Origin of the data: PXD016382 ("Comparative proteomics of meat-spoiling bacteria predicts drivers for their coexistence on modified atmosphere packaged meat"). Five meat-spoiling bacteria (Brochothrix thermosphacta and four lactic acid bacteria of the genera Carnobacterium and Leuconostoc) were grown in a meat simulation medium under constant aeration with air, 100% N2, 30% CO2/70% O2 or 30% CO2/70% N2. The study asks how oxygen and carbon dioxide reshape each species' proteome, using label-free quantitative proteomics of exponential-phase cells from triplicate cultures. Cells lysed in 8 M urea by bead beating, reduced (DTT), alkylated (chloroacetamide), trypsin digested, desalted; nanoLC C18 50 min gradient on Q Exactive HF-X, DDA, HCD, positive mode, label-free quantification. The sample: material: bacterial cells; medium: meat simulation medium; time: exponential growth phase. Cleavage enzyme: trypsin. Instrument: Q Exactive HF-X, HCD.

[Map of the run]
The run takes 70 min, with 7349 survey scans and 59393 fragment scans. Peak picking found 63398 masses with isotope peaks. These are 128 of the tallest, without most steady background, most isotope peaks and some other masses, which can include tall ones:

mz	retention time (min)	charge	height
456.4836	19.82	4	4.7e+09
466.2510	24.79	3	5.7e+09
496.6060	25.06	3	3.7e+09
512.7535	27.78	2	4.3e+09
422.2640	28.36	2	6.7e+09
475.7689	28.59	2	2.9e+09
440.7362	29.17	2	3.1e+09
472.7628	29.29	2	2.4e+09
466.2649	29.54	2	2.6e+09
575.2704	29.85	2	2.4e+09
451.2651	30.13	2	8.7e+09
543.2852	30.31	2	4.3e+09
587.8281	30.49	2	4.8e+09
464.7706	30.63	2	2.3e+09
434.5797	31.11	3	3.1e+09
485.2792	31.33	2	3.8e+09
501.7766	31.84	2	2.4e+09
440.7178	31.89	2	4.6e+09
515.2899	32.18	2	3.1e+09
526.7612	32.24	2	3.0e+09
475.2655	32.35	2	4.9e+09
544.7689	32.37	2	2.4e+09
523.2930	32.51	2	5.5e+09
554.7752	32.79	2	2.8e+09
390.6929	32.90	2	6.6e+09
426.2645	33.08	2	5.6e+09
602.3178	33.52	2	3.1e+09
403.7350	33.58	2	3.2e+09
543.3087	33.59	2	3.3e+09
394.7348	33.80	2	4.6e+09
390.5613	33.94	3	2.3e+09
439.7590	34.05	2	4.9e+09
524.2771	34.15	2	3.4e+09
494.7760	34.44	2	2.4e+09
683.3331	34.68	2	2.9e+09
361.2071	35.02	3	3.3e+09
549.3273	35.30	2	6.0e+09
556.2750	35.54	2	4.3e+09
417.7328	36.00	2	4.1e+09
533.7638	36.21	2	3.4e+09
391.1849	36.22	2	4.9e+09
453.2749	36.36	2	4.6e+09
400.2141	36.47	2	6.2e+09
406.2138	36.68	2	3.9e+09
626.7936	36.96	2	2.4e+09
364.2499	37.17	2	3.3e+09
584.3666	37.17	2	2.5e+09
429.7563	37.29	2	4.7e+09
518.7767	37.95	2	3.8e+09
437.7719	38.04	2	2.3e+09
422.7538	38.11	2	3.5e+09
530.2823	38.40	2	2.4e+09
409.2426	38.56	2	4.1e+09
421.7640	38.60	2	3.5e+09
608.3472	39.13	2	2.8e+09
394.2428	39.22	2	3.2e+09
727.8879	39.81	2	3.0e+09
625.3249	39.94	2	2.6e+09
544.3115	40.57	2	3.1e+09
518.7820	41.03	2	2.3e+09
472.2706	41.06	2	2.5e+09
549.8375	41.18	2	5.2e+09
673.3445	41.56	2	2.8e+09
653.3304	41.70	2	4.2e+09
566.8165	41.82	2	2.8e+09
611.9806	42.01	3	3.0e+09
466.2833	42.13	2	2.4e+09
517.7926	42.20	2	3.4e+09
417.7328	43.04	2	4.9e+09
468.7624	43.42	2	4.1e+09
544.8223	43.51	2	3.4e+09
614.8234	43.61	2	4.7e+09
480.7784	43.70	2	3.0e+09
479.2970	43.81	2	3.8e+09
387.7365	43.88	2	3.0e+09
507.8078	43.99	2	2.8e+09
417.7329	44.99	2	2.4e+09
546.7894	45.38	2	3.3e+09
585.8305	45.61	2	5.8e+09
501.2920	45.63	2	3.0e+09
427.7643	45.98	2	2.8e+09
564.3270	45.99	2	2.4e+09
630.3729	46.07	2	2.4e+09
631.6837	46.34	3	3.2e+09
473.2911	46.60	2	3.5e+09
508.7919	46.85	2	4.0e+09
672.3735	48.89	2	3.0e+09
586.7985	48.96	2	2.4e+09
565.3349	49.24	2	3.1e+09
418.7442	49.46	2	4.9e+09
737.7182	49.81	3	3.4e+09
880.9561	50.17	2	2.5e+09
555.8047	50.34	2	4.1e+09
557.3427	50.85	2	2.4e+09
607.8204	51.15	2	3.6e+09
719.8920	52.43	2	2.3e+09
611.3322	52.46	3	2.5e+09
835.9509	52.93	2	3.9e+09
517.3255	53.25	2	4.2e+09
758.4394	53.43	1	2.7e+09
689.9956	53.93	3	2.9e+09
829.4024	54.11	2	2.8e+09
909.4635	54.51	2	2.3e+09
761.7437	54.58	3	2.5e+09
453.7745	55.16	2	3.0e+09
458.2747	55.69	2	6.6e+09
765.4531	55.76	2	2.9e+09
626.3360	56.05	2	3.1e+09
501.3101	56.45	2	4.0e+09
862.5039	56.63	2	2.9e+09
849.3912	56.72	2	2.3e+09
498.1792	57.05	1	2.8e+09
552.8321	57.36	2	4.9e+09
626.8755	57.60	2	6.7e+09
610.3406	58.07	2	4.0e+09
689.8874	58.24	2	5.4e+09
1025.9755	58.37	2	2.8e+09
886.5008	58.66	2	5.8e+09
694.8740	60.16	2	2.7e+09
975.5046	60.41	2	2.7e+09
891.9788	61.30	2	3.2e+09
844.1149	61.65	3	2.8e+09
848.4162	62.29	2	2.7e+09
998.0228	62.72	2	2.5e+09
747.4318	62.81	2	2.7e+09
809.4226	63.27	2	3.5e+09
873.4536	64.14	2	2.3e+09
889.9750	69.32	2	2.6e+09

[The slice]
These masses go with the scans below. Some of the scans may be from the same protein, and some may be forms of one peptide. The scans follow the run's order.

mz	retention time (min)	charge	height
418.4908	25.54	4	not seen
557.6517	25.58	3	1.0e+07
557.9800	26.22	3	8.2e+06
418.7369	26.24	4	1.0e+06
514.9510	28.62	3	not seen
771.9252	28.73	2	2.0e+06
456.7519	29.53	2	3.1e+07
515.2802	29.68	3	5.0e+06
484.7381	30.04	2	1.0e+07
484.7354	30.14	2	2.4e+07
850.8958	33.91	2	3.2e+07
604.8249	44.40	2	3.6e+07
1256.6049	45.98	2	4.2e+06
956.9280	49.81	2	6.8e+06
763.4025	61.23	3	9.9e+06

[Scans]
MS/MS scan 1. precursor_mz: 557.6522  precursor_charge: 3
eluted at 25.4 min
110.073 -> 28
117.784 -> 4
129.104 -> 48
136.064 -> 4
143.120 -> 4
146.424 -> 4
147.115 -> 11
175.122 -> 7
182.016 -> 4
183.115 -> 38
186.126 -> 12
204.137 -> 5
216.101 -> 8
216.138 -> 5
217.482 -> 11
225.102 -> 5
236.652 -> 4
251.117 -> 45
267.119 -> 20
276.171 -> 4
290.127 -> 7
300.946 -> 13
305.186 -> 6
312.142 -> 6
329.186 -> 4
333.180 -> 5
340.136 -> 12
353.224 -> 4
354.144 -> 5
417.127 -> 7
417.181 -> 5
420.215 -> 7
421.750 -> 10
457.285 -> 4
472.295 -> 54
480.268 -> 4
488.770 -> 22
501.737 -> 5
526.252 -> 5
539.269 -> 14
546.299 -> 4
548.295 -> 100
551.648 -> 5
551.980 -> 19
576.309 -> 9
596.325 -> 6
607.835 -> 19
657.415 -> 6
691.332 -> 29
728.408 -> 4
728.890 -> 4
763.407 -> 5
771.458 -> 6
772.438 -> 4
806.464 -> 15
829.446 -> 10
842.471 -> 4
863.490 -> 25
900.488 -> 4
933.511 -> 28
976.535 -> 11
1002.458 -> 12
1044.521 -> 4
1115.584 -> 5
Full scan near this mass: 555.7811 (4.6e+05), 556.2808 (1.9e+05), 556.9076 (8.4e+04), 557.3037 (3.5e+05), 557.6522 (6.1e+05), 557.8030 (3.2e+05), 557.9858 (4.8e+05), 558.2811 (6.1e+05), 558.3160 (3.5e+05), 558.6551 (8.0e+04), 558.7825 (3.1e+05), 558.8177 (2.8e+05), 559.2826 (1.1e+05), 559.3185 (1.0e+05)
Proposed peptide: KSQIVGTDANGKPVTR
Reliability: confident
Other possibilities: none in contention
Source protein: Transposase (KIJ12_07170, A0A9Q3SZI7)
Annotated peaks: 472.295: y(4); 551.980: p-NH3^3; 607.835: y(12)^2; 421.750: y(8)^2; 829.446: b(8); 175.122: y(1); 657.415: y(6); 771.458: y(7); 763.407: y(15)-NH3^2; 216.138: b(2); 551.648: p-H2O^3; 1115.584: y(11); 900.488: b(9); 457.285: b(4); 728.408: y(14)^2; 236.652: y(4)^2; 329.186: internal SQI; 276.171: y(2)

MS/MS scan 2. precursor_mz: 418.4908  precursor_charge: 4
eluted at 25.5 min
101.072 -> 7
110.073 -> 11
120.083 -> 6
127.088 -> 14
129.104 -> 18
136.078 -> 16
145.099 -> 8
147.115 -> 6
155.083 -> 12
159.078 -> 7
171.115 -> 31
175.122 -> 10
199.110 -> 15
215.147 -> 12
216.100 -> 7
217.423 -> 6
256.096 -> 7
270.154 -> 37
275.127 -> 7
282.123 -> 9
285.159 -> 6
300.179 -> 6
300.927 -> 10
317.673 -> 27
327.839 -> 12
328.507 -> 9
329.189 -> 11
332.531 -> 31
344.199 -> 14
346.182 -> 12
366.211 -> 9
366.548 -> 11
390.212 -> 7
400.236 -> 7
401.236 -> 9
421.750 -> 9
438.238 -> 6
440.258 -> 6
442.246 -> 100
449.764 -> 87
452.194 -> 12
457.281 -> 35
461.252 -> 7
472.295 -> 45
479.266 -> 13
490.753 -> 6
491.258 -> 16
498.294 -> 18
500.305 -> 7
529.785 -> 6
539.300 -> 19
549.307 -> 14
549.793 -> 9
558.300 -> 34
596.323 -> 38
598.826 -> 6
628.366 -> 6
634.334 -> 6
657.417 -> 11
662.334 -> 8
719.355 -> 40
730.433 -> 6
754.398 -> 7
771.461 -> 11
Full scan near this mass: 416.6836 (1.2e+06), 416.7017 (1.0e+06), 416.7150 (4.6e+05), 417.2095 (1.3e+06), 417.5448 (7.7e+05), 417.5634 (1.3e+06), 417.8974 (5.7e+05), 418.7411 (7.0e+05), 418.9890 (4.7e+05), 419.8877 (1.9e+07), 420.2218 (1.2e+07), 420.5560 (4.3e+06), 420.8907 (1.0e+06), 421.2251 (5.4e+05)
Same neutral mass as scan 1, in a different charge state and at about the same time. Shared peaks include scan 1's b(4), y(1), y(4), y(6), y(7) and y(8)^2.
Proposed peptide: KSQIVGTDANGKPVTR
Reliability: confident
Other possibilities: none in contention
Source protein: Transposase (KIJ12_07170, A0A9Q3SZI7)
Annotated peaks: 472.295: y(4); 457.281: b(4); 558.300: y(11)^2; 199.110: b(2)-NH3; 344.199: b(3); 479.266: y(9)^2; 657.417: y(6); 329.189: internal SQI; 771.461: y(7); 175.122: y(1); 421.750: y(8)^2; 549.793: y(11)-NH3^2; 101.072: Q immonium; 529.785: y(10)^2; 440.258: b(4)-NH3; 598.826: y(12)-H2O^2

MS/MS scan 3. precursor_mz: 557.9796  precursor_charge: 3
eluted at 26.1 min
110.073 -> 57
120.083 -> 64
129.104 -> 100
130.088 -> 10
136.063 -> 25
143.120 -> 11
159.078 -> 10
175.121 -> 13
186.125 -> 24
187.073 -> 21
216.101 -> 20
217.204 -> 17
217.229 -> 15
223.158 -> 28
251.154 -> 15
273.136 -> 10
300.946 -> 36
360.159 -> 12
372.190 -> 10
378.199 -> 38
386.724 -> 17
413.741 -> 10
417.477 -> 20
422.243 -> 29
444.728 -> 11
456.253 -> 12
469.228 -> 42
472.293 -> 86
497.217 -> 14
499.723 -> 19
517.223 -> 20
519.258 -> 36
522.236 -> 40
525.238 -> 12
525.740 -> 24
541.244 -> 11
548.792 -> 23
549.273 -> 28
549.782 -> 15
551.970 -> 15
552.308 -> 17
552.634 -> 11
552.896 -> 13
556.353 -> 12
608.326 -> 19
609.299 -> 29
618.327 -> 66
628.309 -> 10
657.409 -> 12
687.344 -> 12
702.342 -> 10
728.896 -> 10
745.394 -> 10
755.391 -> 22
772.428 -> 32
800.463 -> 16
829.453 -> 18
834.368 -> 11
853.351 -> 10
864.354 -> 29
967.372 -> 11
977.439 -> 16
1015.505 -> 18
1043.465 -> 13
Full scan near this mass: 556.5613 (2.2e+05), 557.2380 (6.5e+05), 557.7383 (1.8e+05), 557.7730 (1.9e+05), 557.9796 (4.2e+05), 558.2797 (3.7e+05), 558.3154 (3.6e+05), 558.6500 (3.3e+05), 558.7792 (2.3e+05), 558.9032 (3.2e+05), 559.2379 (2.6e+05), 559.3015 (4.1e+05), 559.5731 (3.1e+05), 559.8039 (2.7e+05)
Relative to scan 1, the neutral mass is about 0.98 Da heavier. Recurring here: that scan's b(8), y(1), y(4) and y(6). Shifted by that mass, divided by the ion's charge: that scan's y(7) to 772.428, y(8)^2 to 422.243, y(12)^2 to 608.326, y(14)^2 to 728.896.
Proposed peptide: KSQIVGTDAN[Deamidated]GKPVTR
Reliability: confident
Other possibilities: none in contention
Source protein: Transposase (KIJ12_07170, A0A9Q3SZI7)
Annotated peaks: 472.293: y(4); 772.428: y(7); 422.243: y(8)^2; 608.326: y(12)^2; 829.453: b(8); 1015.505: b(10); 552.308: p-NH3^3; 386.724: y(7)^2; 549.782: y(11)-H2O^2; 551.970: p-H2O^3; 175.121: y(1); 657.409: y(6); 556.353: b(5); 372.190: internal AN[Deamidated]GK; 728.896: y(14)^2

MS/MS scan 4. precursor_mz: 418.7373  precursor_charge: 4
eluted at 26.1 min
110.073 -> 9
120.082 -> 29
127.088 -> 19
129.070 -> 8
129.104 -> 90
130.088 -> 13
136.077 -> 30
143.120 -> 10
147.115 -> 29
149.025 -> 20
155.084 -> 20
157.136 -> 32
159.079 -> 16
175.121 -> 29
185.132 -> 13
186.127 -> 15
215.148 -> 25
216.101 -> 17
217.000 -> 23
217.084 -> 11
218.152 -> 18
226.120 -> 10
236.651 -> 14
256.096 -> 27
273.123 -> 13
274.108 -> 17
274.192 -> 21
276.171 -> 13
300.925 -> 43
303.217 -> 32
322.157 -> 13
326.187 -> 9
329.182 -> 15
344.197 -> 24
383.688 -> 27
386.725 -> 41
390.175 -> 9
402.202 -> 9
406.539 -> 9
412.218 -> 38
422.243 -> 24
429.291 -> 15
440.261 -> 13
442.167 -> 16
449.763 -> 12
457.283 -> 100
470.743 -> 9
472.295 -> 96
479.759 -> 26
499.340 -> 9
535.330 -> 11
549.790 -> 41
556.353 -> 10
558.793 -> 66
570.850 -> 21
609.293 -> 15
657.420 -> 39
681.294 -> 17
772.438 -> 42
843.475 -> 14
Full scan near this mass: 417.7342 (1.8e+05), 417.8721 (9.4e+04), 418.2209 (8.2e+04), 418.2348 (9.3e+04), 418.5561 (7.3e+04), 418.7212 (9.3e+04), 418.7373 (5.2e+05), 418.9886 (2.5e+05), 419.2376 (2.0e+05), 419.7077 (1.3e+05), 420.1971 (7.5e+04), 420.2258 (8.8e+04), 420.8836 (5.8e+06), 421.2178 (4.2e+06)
Same neutral mass as scan 3, in a different charge state and at about the same time. The peaks in common include that scan's b(5), y(1), y(4), y(7), y(7)^2 and y(8)^2.
Proposed peptide: KSQIVGTDAN[Deamidated]GKPVTR
Reliability: confident
Other possibilities: none in contention
Source protein: Transposase (KIJ12_07170, A0A9Q3SZI7)
Annotated peaks: 457.283: b(4); 472.295: y(4); 558.793: y(11)^2; 772.438: y(7); 386.725: y(7)^2; 549.790: y(11)-H2O^2; 175.121: y(1); 256.096: internal GTD-H2O; 479.759: y(9)^2; 344.197: b(3); 422.243: y(8)^2; 274.108: internal GTD; 429.291: a(4); 236.651: y(4)^2; 843.475: y(8); 440.261: b(4)-NH3; 276.171: y(2); 556.353: b(5); 326.187: b(3)-H2O

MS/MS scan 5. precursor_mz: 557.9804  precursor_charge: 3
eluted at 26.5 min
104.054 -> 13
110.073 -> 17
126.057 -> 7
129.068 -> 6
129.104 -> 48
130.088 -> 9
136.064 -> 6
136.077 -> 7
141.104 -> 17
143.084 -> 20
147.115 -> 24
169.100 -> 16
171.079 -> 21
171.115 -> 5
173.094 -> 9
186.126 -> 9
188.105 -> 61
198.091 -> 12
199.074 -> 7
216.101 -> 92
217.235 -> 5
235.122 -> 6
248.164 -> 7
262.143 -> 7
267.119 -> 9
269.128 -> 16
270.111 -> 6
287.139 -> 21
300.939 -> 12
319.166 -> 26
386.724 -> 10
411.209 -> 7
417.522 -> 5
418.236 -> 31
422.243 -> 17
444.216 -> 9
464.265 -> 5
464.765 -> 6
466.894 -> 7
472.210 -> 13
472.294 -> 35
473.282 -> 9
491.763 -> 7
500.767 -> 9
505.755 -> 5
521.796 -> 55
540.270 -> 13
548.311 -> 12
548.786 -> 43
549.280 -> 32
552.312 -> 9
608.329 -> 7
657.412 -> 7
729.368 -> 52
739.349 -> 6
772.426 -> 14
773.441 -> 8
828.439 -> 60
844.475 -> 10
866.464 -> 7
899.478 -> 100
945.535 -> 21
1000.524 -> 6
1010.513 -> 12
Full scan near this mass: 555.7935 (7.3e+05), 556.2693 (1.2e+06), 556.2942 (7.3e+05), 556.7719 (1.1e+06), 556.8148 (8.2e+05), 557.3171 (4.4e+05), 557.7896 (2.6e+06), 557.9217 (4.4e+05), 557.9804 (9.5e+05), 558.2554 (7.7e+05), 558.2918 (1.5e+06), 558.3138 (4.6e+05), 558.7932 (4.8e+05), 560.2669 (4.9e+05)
The same neutral mass and time as scan 3, whose y(4), y(6), y(7), y(7)^2, y(8)^2 and y(12)^2 are here too. So it is probably the same peptide, although on its own this scan gives no match.
Proposed peptide: unassigned

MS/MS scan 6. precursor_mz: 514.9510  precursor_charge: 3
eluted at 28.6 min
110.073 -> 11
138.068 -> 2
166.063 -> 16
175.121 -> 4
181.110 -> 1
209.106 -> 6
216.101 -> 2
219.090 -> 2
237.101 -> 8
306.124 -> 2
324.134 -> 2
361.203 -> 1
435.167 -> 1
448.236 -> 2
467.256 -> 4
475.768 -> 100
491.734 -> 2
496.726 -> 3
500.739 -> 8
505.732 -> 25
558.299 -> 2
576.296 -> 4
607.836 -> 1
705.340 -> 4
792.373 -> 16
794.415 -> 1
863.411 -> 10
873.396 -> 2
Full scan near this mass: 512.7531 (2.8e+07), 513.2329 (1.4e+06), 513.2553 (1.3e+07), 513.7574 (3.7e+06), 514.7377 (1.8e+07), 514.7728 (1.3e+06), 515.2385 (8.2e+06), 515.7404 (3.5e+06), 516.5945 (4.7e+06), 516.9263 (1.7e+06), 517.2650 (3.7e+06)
Compared with scan 2, this peptide measures about 128.10 Da lighter. Shared peaks include scan 2's y(1) and y(11)^2. Moved by the same mass: scan 2's b(3) to 216.101 (b(2) here).
Proposed peptide: SQIVGTDANGKPVTR
Reliability: fairly confident
Other possibilities: none in contention
Source protein: Transposase (KIJ12_07170, A0A9Q3SZI7)
Annotated peaks: 576.296: b(12)-NH3^2; 175.121: y(1); 467.256: b(5)-H2O; 216.101: b(2); 558.299: y(11)^2; 607.836: y(12)^2

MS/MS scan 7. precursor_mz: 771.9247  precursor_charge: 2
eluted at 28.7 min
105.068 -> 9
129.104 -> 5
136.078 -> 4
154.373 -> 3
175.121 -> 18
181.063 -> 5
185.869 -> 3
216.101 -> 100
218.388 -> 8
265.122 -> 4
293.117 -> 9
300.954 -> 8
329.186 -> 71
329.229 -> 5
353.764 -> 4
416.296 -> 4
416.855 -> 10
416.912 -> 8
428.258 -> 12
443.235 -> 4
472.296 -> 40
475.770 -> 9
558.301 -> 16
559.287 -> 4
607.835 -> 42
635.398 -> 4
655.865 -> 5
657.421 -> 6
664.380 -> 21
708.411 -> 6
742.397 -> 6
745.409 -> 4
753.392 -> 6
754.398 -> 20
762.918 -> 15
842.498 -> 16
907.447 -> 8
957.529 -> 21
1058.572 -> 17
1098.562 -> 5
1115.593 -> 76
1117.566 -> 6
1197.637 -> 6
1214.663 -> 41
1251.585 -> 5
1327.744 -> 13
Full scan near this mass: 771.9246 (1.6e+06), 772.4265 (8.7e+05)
The same neutral mass as scan 6, at another charge and at about the same time. The peaks in common include that scan's b(2), y(1), y(11)^2 and y(12)^2.
Proposed peptide: SQIVGTDANGKPVTR
Reliability: confident
Other possibilities: none in contention
Source protein: Transposase (KIJ12_07170, A0A9Q3SZI7)
Annotated peaks: 216.101: b(2); 1115.593: y(11); 329.186: b(3); 607.835: y(12)^2; 1214.663: y(12); 472.296: y(4); 664.380: y(13)^2; 957.529: y(9); 175.121: y(1); 1058.572: y(10); 558.301: y(11)^2; 842.498: y(8); 762.918: p-H2O^2; 1327.744: y(13); 428.258: b(4); 1197.637: y(12)-NH3; 657.421: y(6); 1098.562: y(11)-NH3; 655.865: y(13)-NH3^2

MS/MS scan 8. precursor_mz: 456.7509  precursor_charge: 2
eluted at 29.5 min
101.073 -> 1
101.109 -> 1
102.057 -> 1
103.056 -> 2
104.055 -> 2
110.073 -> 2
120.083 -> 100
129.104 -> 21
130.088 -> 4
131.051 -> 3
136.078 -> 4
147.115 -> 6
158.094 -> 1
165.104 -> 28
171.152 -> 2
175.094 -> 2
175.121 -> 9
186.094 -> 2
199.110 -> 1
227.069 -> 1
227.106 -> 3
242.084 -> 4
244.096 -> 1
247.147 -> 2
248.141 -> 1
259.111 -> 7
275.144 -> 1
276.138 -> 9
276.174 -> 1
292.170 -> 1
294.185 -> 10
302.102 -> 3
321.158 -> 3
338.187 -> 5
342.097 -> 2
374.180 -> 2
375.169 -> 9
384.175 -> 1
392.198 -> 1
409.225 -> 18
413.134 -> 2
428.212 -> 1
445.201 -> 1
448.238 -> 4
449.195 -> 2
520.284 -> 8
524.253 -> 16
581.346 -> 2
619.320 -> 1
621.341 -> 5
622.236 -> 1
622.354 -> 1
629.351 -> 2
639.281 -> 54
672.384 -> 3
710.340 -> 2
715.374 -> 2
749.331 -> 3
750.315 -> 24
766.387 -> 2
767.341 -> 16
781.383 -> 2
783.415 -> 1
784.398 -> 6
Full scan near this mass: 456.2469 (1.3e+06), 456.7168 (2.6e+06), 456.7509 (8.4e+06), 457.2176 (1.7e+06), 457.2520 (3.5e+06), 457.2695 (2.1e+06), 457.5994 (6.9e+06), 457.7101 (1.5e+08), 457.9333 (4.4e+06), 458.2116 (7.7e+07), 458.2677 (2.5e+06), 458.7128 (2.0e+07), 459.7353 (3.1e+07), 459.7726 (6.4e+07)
Proposed peptide: KYTPEFK
Reliability: confident
Other possibilities: none in contention
Source protein: Transposase (KIJ12_07170, A0A9Q3SZI7)
Annotated peaks: 120.083: F immonium; 129.104: y(1)-H2O; 294.185: y(2); 520.284: y(4); 147.115: y(1); 784.398: y(6); 130.088: y(1)-NH3; 448.238: p-NH3^2; 136.078: Y immonium; 766.387: b(6); 102.057: E immonium; 292.170: b(2); 619.320: b(5); 275.144: b(2)-NH3; 276.174: y(2)-H2O; 101.109: a(1)
Another precursor seems to contribute: FQDDAYR (2+), giving 175.121: y(1); 276.138: b(2); 338.187: y(2); 409.225: y(3); 524.253: y(4); 639.281: y(5); 767.341: y(6)

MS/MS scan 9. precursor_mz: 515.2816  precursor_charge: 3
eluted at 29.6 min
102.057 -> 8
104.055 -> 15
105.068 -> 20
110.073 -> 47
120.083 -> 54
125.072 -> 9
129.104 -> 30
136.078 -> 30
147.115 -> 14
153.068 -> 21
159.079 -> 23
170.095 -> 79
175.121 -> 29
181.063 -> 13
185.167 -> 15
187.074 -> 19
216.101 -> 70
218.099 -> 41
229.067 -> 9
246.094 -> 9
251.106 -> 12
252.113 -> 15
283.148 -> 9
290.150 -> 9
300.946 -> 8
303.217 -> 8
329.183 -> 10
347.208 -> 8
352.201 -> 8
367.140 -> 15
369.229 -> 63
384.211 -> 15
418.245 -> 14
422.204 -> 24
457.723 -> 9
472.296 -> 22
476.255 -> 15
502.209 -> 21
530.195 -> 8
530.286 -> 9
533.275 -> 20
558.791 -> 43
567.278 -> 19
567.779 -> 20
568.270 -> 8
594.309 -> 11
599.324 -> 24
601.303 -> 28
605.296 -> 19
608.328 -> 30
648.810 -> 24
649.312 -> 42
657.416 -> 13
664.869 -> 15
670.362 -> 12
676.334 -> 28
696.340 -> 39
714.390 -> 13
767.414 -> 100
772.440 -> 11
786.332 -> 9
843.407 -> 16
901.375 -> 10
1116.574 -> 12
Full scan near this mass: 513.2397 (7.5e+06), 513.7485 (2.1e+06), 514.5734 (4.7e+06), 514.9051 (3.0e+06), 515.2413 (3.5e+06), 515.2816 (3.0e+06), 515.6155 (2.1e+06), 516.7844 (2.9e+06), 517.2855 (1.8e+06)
Against scan 7, this peptide measures about 0.99 Da heavier. The peaks in common include scan 7's b(2), b(3), y(1), y(4) and y(6). Shifted by that mass, divided by the ion's charge: scan 7's y(11) to 1116.574, y(11)^2 to 558.791, y(12)^2 to 608.328, y(13)^2 to 664.869.
Proposed peptide: SQIVGTDAN[Deamidated]GKPVTR
Reliability: confident
Other possibilities: none in contention
Source protein: Transposase (KIJ12_07170, A0A9Q3SZI7)
Annotated peaks: 216.101: b(2); 558.791: y(11)^2; 608.328: y(12)^2; 175.121: y(1); 599.324: y(12)-H2O^2; 472.296: y(4); 664.869: y(13)^2; 657.416: y(6); 1116.574: y(11); 772.440: y(7); 329.183: b(3); 530.286: y(10)^2

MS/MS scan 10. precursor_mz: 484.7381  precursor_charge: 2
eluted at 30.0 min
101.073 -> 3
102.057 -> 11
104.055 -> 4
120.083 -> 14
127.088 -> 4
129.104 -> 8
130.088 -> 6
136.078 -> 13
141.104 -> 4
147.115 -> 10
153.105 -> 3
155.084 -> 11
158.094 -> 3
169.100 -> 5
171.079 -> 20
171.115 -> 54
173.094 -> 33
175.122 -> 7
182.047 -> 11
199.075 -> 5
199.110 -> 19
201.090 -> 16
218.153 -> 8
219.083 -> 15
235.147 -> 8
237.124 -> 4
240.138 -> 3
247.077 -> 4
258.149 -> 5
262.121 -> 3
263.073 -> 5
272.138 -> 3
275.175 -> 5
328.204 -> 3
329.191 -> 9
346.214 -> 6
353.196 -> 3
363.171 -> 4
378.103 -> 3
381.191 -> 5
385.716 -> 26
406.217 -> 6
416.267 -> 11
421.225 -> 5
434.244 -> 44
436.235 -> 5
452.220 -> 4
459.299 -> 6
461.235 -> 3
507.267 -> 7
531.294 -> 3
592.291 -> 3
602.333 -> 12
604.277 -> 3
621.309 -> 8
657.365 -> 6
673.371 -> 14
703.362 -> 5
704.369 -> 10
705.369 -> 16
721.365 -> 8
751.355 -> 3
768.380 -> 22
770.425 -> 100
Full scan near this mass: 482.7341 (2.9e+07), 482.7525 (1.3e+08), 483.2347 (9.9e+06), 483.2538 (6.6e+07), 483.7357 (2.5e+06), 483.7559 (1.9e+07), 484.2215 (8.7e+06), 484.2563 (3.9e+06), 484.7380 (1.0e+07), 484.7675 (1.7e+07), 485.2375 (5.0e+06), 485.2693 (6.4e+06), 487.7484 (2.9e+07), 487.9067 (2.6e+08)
Proposed peptide: AEFNTMQK
Reliability: fairly confident
Other possibilities: none in contention
Source protein: Transposase (KIJ12_07170, A0A9Q3SZI7)
Annotated peaks: 173.094: a(2); 768.380: y(6); 201.090: b(2); 120.083: F immonium; 102.057: E immonium; 147.115: y(1); 129.104: y(1)-H2O; 621.309: y(5); 507.267: y(4); 130.088: y(1)-NH3; 406.217: y(3); 275.175: y(2); 258.149: y(2)-NH3; 363.171: internal FNT; 104.055: M immonium; 751.355: y(6)-NH3; 101.073: Q immonium
Another precursor seems to contribute: TPPAADQLR (2+), giving 175.122: y(1); 199.110: b(2); 416.267: y(3); 531.294: y(4); 602.333: y(5); 673.371: y(6); 770.425: y(7)

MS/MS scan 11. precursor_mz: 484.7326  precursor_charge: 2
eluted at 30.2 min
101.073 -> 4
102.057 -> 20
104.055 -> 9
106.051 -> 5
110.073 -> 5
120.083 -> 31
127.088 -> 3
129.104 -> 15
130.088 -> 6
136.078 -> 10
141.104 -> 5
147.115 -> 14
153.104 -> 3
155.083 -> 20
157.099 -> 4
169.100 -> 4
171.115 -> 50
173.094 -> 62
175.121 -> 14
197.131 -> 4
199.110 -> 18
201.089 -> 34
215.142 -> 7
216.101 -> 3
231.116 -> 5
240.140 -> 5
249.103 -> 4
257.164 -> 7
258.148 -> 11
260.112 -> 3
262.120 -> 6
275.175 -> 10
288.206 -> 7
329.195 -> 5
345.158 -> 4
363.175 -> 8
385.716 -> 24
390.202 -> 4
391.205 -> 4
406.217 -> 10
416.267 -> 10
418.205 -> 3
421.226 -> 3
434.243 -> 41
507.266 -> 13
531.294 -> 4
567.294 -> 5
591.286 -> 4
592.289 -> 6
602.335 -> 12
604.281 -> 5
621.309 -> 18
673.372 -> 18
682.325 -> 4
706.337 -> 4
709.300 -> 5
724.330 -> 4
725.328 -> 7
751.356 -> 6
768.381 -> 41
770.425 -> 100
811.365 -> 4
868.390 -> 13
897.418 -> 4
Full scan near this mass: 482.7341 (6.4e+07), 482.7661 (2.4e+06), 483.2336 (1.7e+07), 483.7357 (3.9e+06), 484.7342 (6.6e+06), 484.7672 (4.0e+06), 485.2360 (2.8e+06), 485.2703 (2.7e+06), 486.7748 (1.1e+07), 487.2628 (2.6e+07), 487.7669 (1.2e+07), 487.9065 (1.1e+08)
Same precursor as scan 10 and at about the same time. Recurring here: that scan's b(2), y(1), y(2), y(3), y(4), y(5) and y(6).
Proposed peptide: AEFNTMQK
Reliability: fairly confident
Other possibilities: none in contention
Source protein: Transposase (KIJ12_07170, A0A9Q3SZI7)
Annotated peaks: 173.094: a(2); 768.381: y(6); 201.089: b(2); 120.083: F immonium; 102.057: E immonium; 621.309: y(5); 129.104: y(1)-H2O; 147.115: y(1); 507.266: y(4); 258.148: y(2)-NH3; 275.175: y(2); 406.217: y(3); 104.055: M immonium; 257.164: y(2)-H2O; 130.088: y(1)-NH3; 751.356: y(6)-NH3; 604.281: y(5)-NH3; 897.418: y(7); 101.073: Q immonium
Another precursor seems to contribute: TPPAADQLR (2+), giving 175.121: y(1); 199.110: b(2); 288.206: y(2); 416.267: y(3); 531.294: y(4); 602.335: y(5); 673.372: y(6); 770.425: y(7)

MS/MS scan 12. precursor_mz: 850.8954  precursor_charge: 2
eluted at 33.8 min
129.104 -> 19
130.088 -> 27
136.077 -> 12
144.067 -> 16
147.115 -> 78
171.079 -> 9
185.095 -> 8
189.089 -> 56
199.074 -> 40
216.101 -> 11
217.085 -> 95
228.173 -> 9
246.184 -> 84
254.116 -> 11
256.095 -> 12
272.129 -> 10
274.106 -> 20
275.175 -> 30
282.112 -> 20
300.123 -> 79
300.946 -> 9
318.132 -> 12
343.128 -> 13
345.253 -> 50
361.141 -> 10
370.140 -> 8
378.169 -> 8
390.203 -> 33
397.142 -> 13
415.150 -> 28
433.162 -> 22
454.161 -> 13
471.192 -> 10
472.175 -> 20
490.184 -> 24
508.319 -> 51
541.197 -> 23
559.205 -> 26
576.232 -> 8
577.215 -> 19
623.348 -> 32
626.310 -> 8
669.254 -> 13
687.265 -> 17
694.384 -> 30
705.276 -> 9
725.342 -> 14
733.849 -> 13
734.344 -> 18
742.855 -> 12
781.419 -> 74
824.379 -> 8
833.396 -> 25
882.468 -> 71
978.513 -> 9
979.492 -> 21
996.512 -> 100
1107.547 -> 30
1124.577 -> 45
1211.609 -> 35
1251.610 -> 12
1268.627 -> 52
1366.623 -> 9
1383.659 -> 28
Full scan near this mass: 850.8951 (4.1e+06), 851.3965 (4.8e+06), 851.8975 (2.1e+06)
Proposed peptide: DTTDGSQNTSADYVVK
Reliability: confident
Other possibilities: none in contention
Source protein: Aggregation promoting factrelated surface protein (C122C_0273, A0A9Q3XSY1)
Annotated peaks: 996.512: y(9); 217.085: b(2); 246.184: y(2); 300.123: b(3)-H2O; 147.115: y(1); 781.419: y(7); 882.468: y(8); 189.089: a(2); 1268.627: y(12); 508.319: y(4); 345.253: y(3); 1124.577: y(10); 199.074: b(2)-H2O; 1211.609: y(11); 623.348: y(5); 1107.547: y(10)-NH3; 694.384: y(6); 1383.659: y(13); 415.150: b(4)-H2O; 130.088: y(1)-NH3; 559.205: b(6)-H2O; 490.184: b(5); 433.162: b(4); 979.492: y(9)-NH3; 274.106: internal TDG; 472.175: b(5)-H2O; 129.104: y(1)-H2O; 577.215: b(6); 734.344: y(14)-NH3^2; 687.265: b(7)-H2O; 733.849: y(14)-H2O^2; 318.132: b(3); 136.077: Y immonium; 742.855: y(14)^2; 256.095: internal TDG-H2O; 1251.610: y(12)-NH3; 216.101: internal SQ; 361.141: internal TDGS; 1366.623: y(13)-NH3; 705.276: b(7); 228.173: y(2)-H2O; 626.310: y(12)-NH3^2; 378.169: internal DYV

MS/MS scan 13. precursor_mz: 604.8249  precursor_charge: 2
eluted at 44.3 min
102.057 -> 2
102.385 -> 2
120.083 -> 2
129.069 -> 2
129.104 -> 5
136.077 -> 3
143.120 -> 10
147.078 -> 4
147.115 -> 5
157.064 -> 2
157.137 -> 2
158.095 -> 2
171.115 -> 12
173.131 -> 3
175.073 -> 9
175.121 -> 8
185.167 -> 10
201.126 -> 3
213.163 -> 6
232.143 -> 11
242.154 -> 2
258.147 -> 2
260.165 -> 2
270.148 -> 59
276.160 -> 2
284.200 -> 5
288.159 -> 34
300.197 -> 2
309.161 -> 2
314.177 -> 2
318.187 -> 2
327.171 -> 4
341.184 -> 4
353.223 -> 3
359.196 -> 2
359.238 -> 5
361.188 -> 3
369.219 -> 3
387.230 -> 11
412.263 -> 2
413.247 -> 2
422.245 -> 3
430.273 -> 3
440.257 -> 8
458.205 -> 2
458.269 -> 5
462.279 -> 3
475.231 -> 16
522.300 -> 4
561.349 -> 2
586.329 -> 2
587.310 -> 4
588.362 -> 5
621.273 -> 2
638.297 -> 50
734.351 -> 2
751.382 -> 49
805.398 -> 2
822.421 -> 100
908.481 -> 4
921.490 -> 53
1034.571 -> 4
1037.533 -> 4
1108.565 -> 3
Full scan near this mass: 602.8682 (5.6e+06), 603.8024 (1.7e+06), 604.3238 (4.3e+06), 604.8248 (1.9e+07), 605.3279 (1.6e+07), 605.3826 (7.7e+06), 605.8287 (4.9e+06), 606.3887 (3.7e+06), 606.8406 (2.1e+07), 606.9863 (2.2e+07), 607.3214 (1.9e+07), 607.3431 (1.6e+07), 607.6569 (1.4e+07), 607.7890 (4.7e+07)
Proposed peptide: SSIVALYNEGR
Reliability: confident
Other possibilities: none in contention
Source protein: Transposase (KIJ12_07170, A0A9Q3SZI7)
Annotated peaks: 822.421: y(7); 270.148: b(3)-H2O; 921.490: y(8); 638.297: y(5); 751.382: y(6); 288.159: b(3); 475.231: y(4); 171.115: internal VA; 387.230: b(4); 232.143: y(2); 185.167: internal IV-CO; 143.120: internal VA-CO; 175.073: b(2); 175.121: y(1); 440.257: b(5)-H2O; 213.163: internal IV; 284.200: internal IVA; 458.269: b(5); 147.078: a(2); 1034.571: y(9); 173.131: internal SI-CO; 201.126: internal SI; 430.273: a(5); 361.188: y(3); 136.077: Y immonium; 369.219: b(4)-H2O; 157.064: b(2)-H2O; 621.273: y(5)-NH3; 260.165: a(3); 158.095: y(1)-NH3; 102.057: E immonium; 805.398: y(7)-NH3; 458.205: y(4)-NH3; 300.197: internal SIV; 734.351: y(6)-NH3

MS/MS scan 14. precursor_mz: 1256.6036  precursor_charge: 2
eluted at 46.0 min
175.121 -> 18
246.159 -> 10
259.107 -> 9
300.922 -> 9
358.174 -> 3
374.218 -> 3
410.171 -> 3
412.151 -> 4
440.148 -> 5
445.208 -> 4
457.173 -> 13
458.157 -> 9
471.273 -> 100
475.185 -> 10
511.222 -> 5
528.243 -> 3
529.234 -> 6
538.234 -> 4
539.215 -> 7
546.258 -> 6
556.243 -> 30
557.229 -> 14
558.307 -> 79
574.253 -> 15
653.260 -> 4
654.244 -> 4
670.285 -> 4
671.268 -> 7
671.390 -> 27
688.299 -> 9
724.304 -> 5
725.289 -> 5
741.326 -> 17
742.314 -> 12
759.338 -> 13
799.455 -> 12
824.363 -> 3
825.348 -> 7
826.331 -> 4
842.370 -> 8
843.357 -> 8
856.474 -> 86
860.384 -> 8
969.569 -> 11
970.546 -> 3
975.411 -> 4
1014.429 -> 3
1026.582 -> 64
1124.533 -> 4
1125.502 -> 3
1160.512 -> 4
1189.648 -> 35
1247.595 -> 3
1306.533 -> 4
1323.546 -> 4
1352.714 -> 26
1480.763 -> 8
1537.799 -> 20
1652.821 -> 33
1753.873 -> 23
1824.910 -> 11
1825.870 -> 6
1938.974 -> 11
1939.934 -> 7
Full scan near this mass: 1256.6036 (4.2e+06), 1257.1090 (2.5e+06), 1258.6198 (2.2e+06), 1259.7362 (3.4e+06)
Proposed peptide: ESSGNVNATN[Deamidated]GQYYGIGQLSPQAR
Reliability: confident
Other possibilities: none in contention
Source protein: Aggregation promoting factrelated surface protein (C122C_0273, A0A9Q3XSY1)
Annotated peaks: 471.273: y(4); 856.474: y(8); 558.307: y(5); 1026.582: y(10); 1189.648: y(11); 1652.821: y(15); 556.243: b(6)-H2O; 671.390: y(6); 1352.714: y(12); 1753.873: y(16); 1537.799: y(14); 175.121: y(1); 741.326: b(8)-H2O; 574.253: b(6); 557.229: b(6)-NH3; 759.338: b(8); 457.173: b(5)-H2O; 742.314: b(8)-NH3; 799.455: y(7); 969.569: y(9); 1824.910: y(17); 475.185: b(5); 246.159: y(2); 458.157: b(5)-NH3; 259.107: internal SGN; 688.299: b(7); 843.357: b(9)-NH3; 842.370: b(9)-H2O; 1480.763: y(13); 860.384: b(9); 671.268: b(7)-NH3; 546.258: a(6); 670.285: b(7)-H2O; 1306.533: b(13)-NH3; 975.411: b(10); 1247.595: p-H2O^2; 374.218: y(3); 1014.429: b(11)-H2O; 358.174: internal SGNV

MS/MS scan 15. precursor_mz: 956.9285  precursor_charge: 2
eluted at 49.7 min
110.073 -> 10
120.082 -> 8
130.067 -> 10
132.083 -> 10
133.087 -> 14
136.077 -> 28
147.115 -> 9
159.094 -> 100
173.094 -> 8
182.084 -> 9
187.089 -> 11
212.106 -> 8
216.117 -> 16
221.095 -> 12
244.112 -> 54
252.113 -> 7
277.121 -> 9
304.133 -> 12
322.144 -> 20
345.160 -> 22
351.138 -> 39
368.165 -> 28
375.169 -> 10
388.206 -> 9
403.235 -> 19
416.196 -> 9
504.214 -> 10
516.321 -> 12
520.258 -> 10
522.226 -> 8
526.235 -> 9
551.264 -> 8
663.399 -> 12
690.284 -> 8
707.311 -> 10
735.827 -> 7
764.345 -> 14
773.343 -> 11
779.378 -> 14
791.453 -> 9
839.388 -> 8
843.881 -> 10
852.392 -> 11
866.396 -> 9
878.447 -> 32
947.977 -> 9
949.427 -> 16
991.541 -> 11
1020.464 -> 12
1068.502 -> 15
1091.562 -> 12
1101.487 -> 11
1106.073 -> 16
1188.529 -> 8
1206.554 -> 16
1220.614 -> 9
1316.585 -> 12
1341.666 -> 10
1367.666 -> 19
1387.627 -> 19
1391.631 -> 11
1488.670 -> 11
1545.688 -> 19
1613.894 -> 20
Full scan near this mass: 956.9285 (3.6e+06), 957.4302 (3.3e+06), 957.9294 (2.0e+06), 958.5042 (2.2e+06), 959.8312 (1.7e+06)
Proposed peptide: YGTAENAWAHSQATGWY
Reliability: confident
Other possibilities: none in contention
Source protein: Aggregation promoting factrelated surface protein (C122C_0273, A0A9Q3XSY1)
Annotated peaks: 159.094: W immonium; 244.112: internal GW; 368.165: y(2); 136.077: Y immonium; 345.160: internal TGW; 322.144: b(3); 1545.688: b(15); 1387.627: b(13); 216.117: internal GW-CO; 1206.554: y(10); 949.427: y(8); 764.345: b(15)-H2O^2; 221.095: b(2); 1020.464: y(9); 1316.585: b(12); 304.133: b(3)-H2O; 1391.631: y(12); 773.343: b(15)^2; 1101.487: b(10); 1488.670: b(14); 110.073: H immonium; 375.169: b(4)-H2O; 504.214: b(5)-H2O; 707.311: b(7); 526.235: y(4); 416.196: internal ATGW; 182.084: y(1); 866.396: b(16)^2; 690.284: b(7)-NH3; 1188.529: b(11); 173.094: internal TA; 522.226: b(5); 735.827: b(14)-H2O^2

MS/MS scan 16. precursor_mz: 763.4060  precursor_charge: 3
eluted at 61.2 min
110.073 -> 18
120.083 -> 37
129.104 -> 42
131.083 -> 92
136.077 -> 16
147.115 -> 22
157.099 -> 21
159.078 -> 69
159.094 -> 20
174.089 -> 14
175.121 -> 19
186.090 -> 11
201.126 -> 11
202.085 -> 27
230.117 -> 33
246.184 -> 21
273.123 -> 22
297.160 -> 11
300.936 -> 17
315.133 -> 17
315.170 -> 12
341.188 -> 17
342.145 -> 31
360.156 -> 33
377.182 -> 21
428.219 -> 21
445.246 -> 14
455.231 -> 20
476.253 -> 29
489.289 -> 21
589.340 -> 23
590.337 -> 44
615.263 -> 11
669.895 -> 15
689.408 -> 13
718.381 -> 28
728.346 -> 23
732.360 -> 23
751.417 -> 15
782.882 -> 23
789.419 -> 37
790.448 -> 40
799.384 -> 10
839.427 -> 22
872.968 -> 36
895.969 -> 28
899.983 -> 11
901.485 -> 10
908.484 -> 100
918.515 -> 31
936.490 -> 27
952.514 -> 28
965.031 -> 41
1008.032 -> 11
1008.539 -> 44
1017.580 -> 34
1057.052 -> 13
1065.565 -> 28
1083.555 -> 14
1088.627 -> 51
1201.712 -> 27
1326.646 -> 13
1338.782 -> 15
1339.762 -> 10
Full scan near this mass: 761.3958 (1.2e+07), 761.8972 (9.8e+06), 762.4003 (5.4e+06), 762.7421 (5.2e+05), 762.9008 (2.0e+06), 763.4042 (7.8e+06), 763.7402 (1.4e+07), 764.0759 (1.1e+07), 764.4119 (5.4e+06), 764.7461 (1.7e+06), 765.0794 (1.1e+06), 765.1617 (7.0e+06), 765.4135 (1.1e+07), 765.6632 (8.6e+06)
Proposed peptide: SANSLANEYHLAVQTVTGWVK
Reliability: confident
Other possibilities: none in contention
Source protein: Transposase (KIJ12_07170, A0A9Q3SZI7)
Annotated peaks: 908.484: y(16)^2; 131.083: a(2); 159.078: b(2); 1088.627: y(10); 590.337: y(5); 1008.539: y(18)^2; 129.104: y(1)-H2O; 965.031: y(17)^2; 790.448: y(7); 872.968: y(15)^2; 1017.580: y(9); 230.117: internal QT; 360.156: b(4); 342.145: b(4)-H2O; 918.515: y(8); 1065.565: y(19)^2; 1201.712: y(11); 202.085: internal NS; 147.115: y(1); 273.123: b(3); 246.184: y(2); 489.289: y(4); 428.219: internal LANE; 159.094: W immonium; 455.231: b(5)-H2O; 110.073: H immonium; 315.133: internal ANE; 136.077: Y immonium; 751.417: y(13)^2; 669.895: y(12)^2; 174.089: internal NS-CO; 689.408: y(6); 1057.052: y(19)-NH3^2; 315.170: internal NSL; 297.160: internal NSL-H2O; 201.126: internal SL; 186.090: internal AN; 901.485: y(8)-NH3
Another precursor seems to contribute: GVTQLIITHDQFFAEIVSDR (3+), giving 157.099: b(2); 175.121: y(1); 377.182: y(3); 476.253: y(4); 589.340: y(5); 718.381: y(6); 789.419: y(7); 936.490: y(8); 1083.555: y(9); 1326.646: y(11)

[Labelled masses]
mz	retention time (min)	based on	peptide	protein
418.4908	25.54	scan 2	KSQIVGTDANGKPVTR	Transposase (A0A9Q3SZI7)
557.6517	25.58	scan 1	KSQIVGTDANGKPVTR	Transposase (A0A9Q3SZI7)
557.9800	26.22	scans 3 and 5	KSQIVGTDAN[Deamidated]GKPVTR	Transposase (A0A9Q3SZI7)
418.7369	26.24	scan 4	KSQIVGTDAN[Deamidated]GKPVTR	Transposase (A0A9Q3SZI7)
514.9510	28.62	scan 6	SQIVGTDANGKPVTR	Transposase (A0A9Q3SZI7)
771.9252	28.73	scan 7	SQIVGTDANGKPVTR	Transposase (A0A9Q3SZI7)
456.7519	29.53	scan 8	KYTPEFK	Transposase (A0A9Q3SZI7)
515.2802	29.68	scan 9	SQIVGTDAN[Deamidated]GKPVTR	Transposase (A0A9Q3SZI7)
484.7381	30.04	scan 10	AEFNTMQK	Transposase (A0A9Q3SZI7)
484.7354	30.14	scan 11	AEFNTMQK	Transposase (A0A9Q3SZI7)
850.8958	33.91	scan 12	DTTDGSQNTSADYVVK	Aggregation promoting factrelated surface protein (A0A9Q3XSY1)
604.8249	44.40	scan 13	SSIVALYNEGR	Transposase (A0A9Q3SZI7)
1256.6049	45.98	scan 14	ESSGNVNATN[Deamidated]GQYYGIGQLSPQAR	Aggregation promoting factrelated surface protein (A0A9Q3XSY1)
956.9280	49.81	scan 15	YGTAENAWAHSQATGWY	Aggregation promoting factrelated surface protein (A0A9Q3XSY1)
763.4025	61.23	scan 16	SANSLANEYHLAVQTVTGWVK	Transposase (A0A9Q3SZI7)

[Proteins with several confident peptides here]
- Scans 1, 2, 3, 4, 6, 7, 8, 9, 10, 11, 13 and 16: 6 peptides of Transposase (KIJ12_07170, A0A9Q3SZI7). These scans cover residues 5-67 of its 83 residues.
- Scans 12, 14 and 15: 3 peptides of Aggregation promoting factrelated surface protein (C122C_0273, A0A9Q3XSY1). These scans cover residues 28-43, 142-165 and 190-206 of its 206 residues.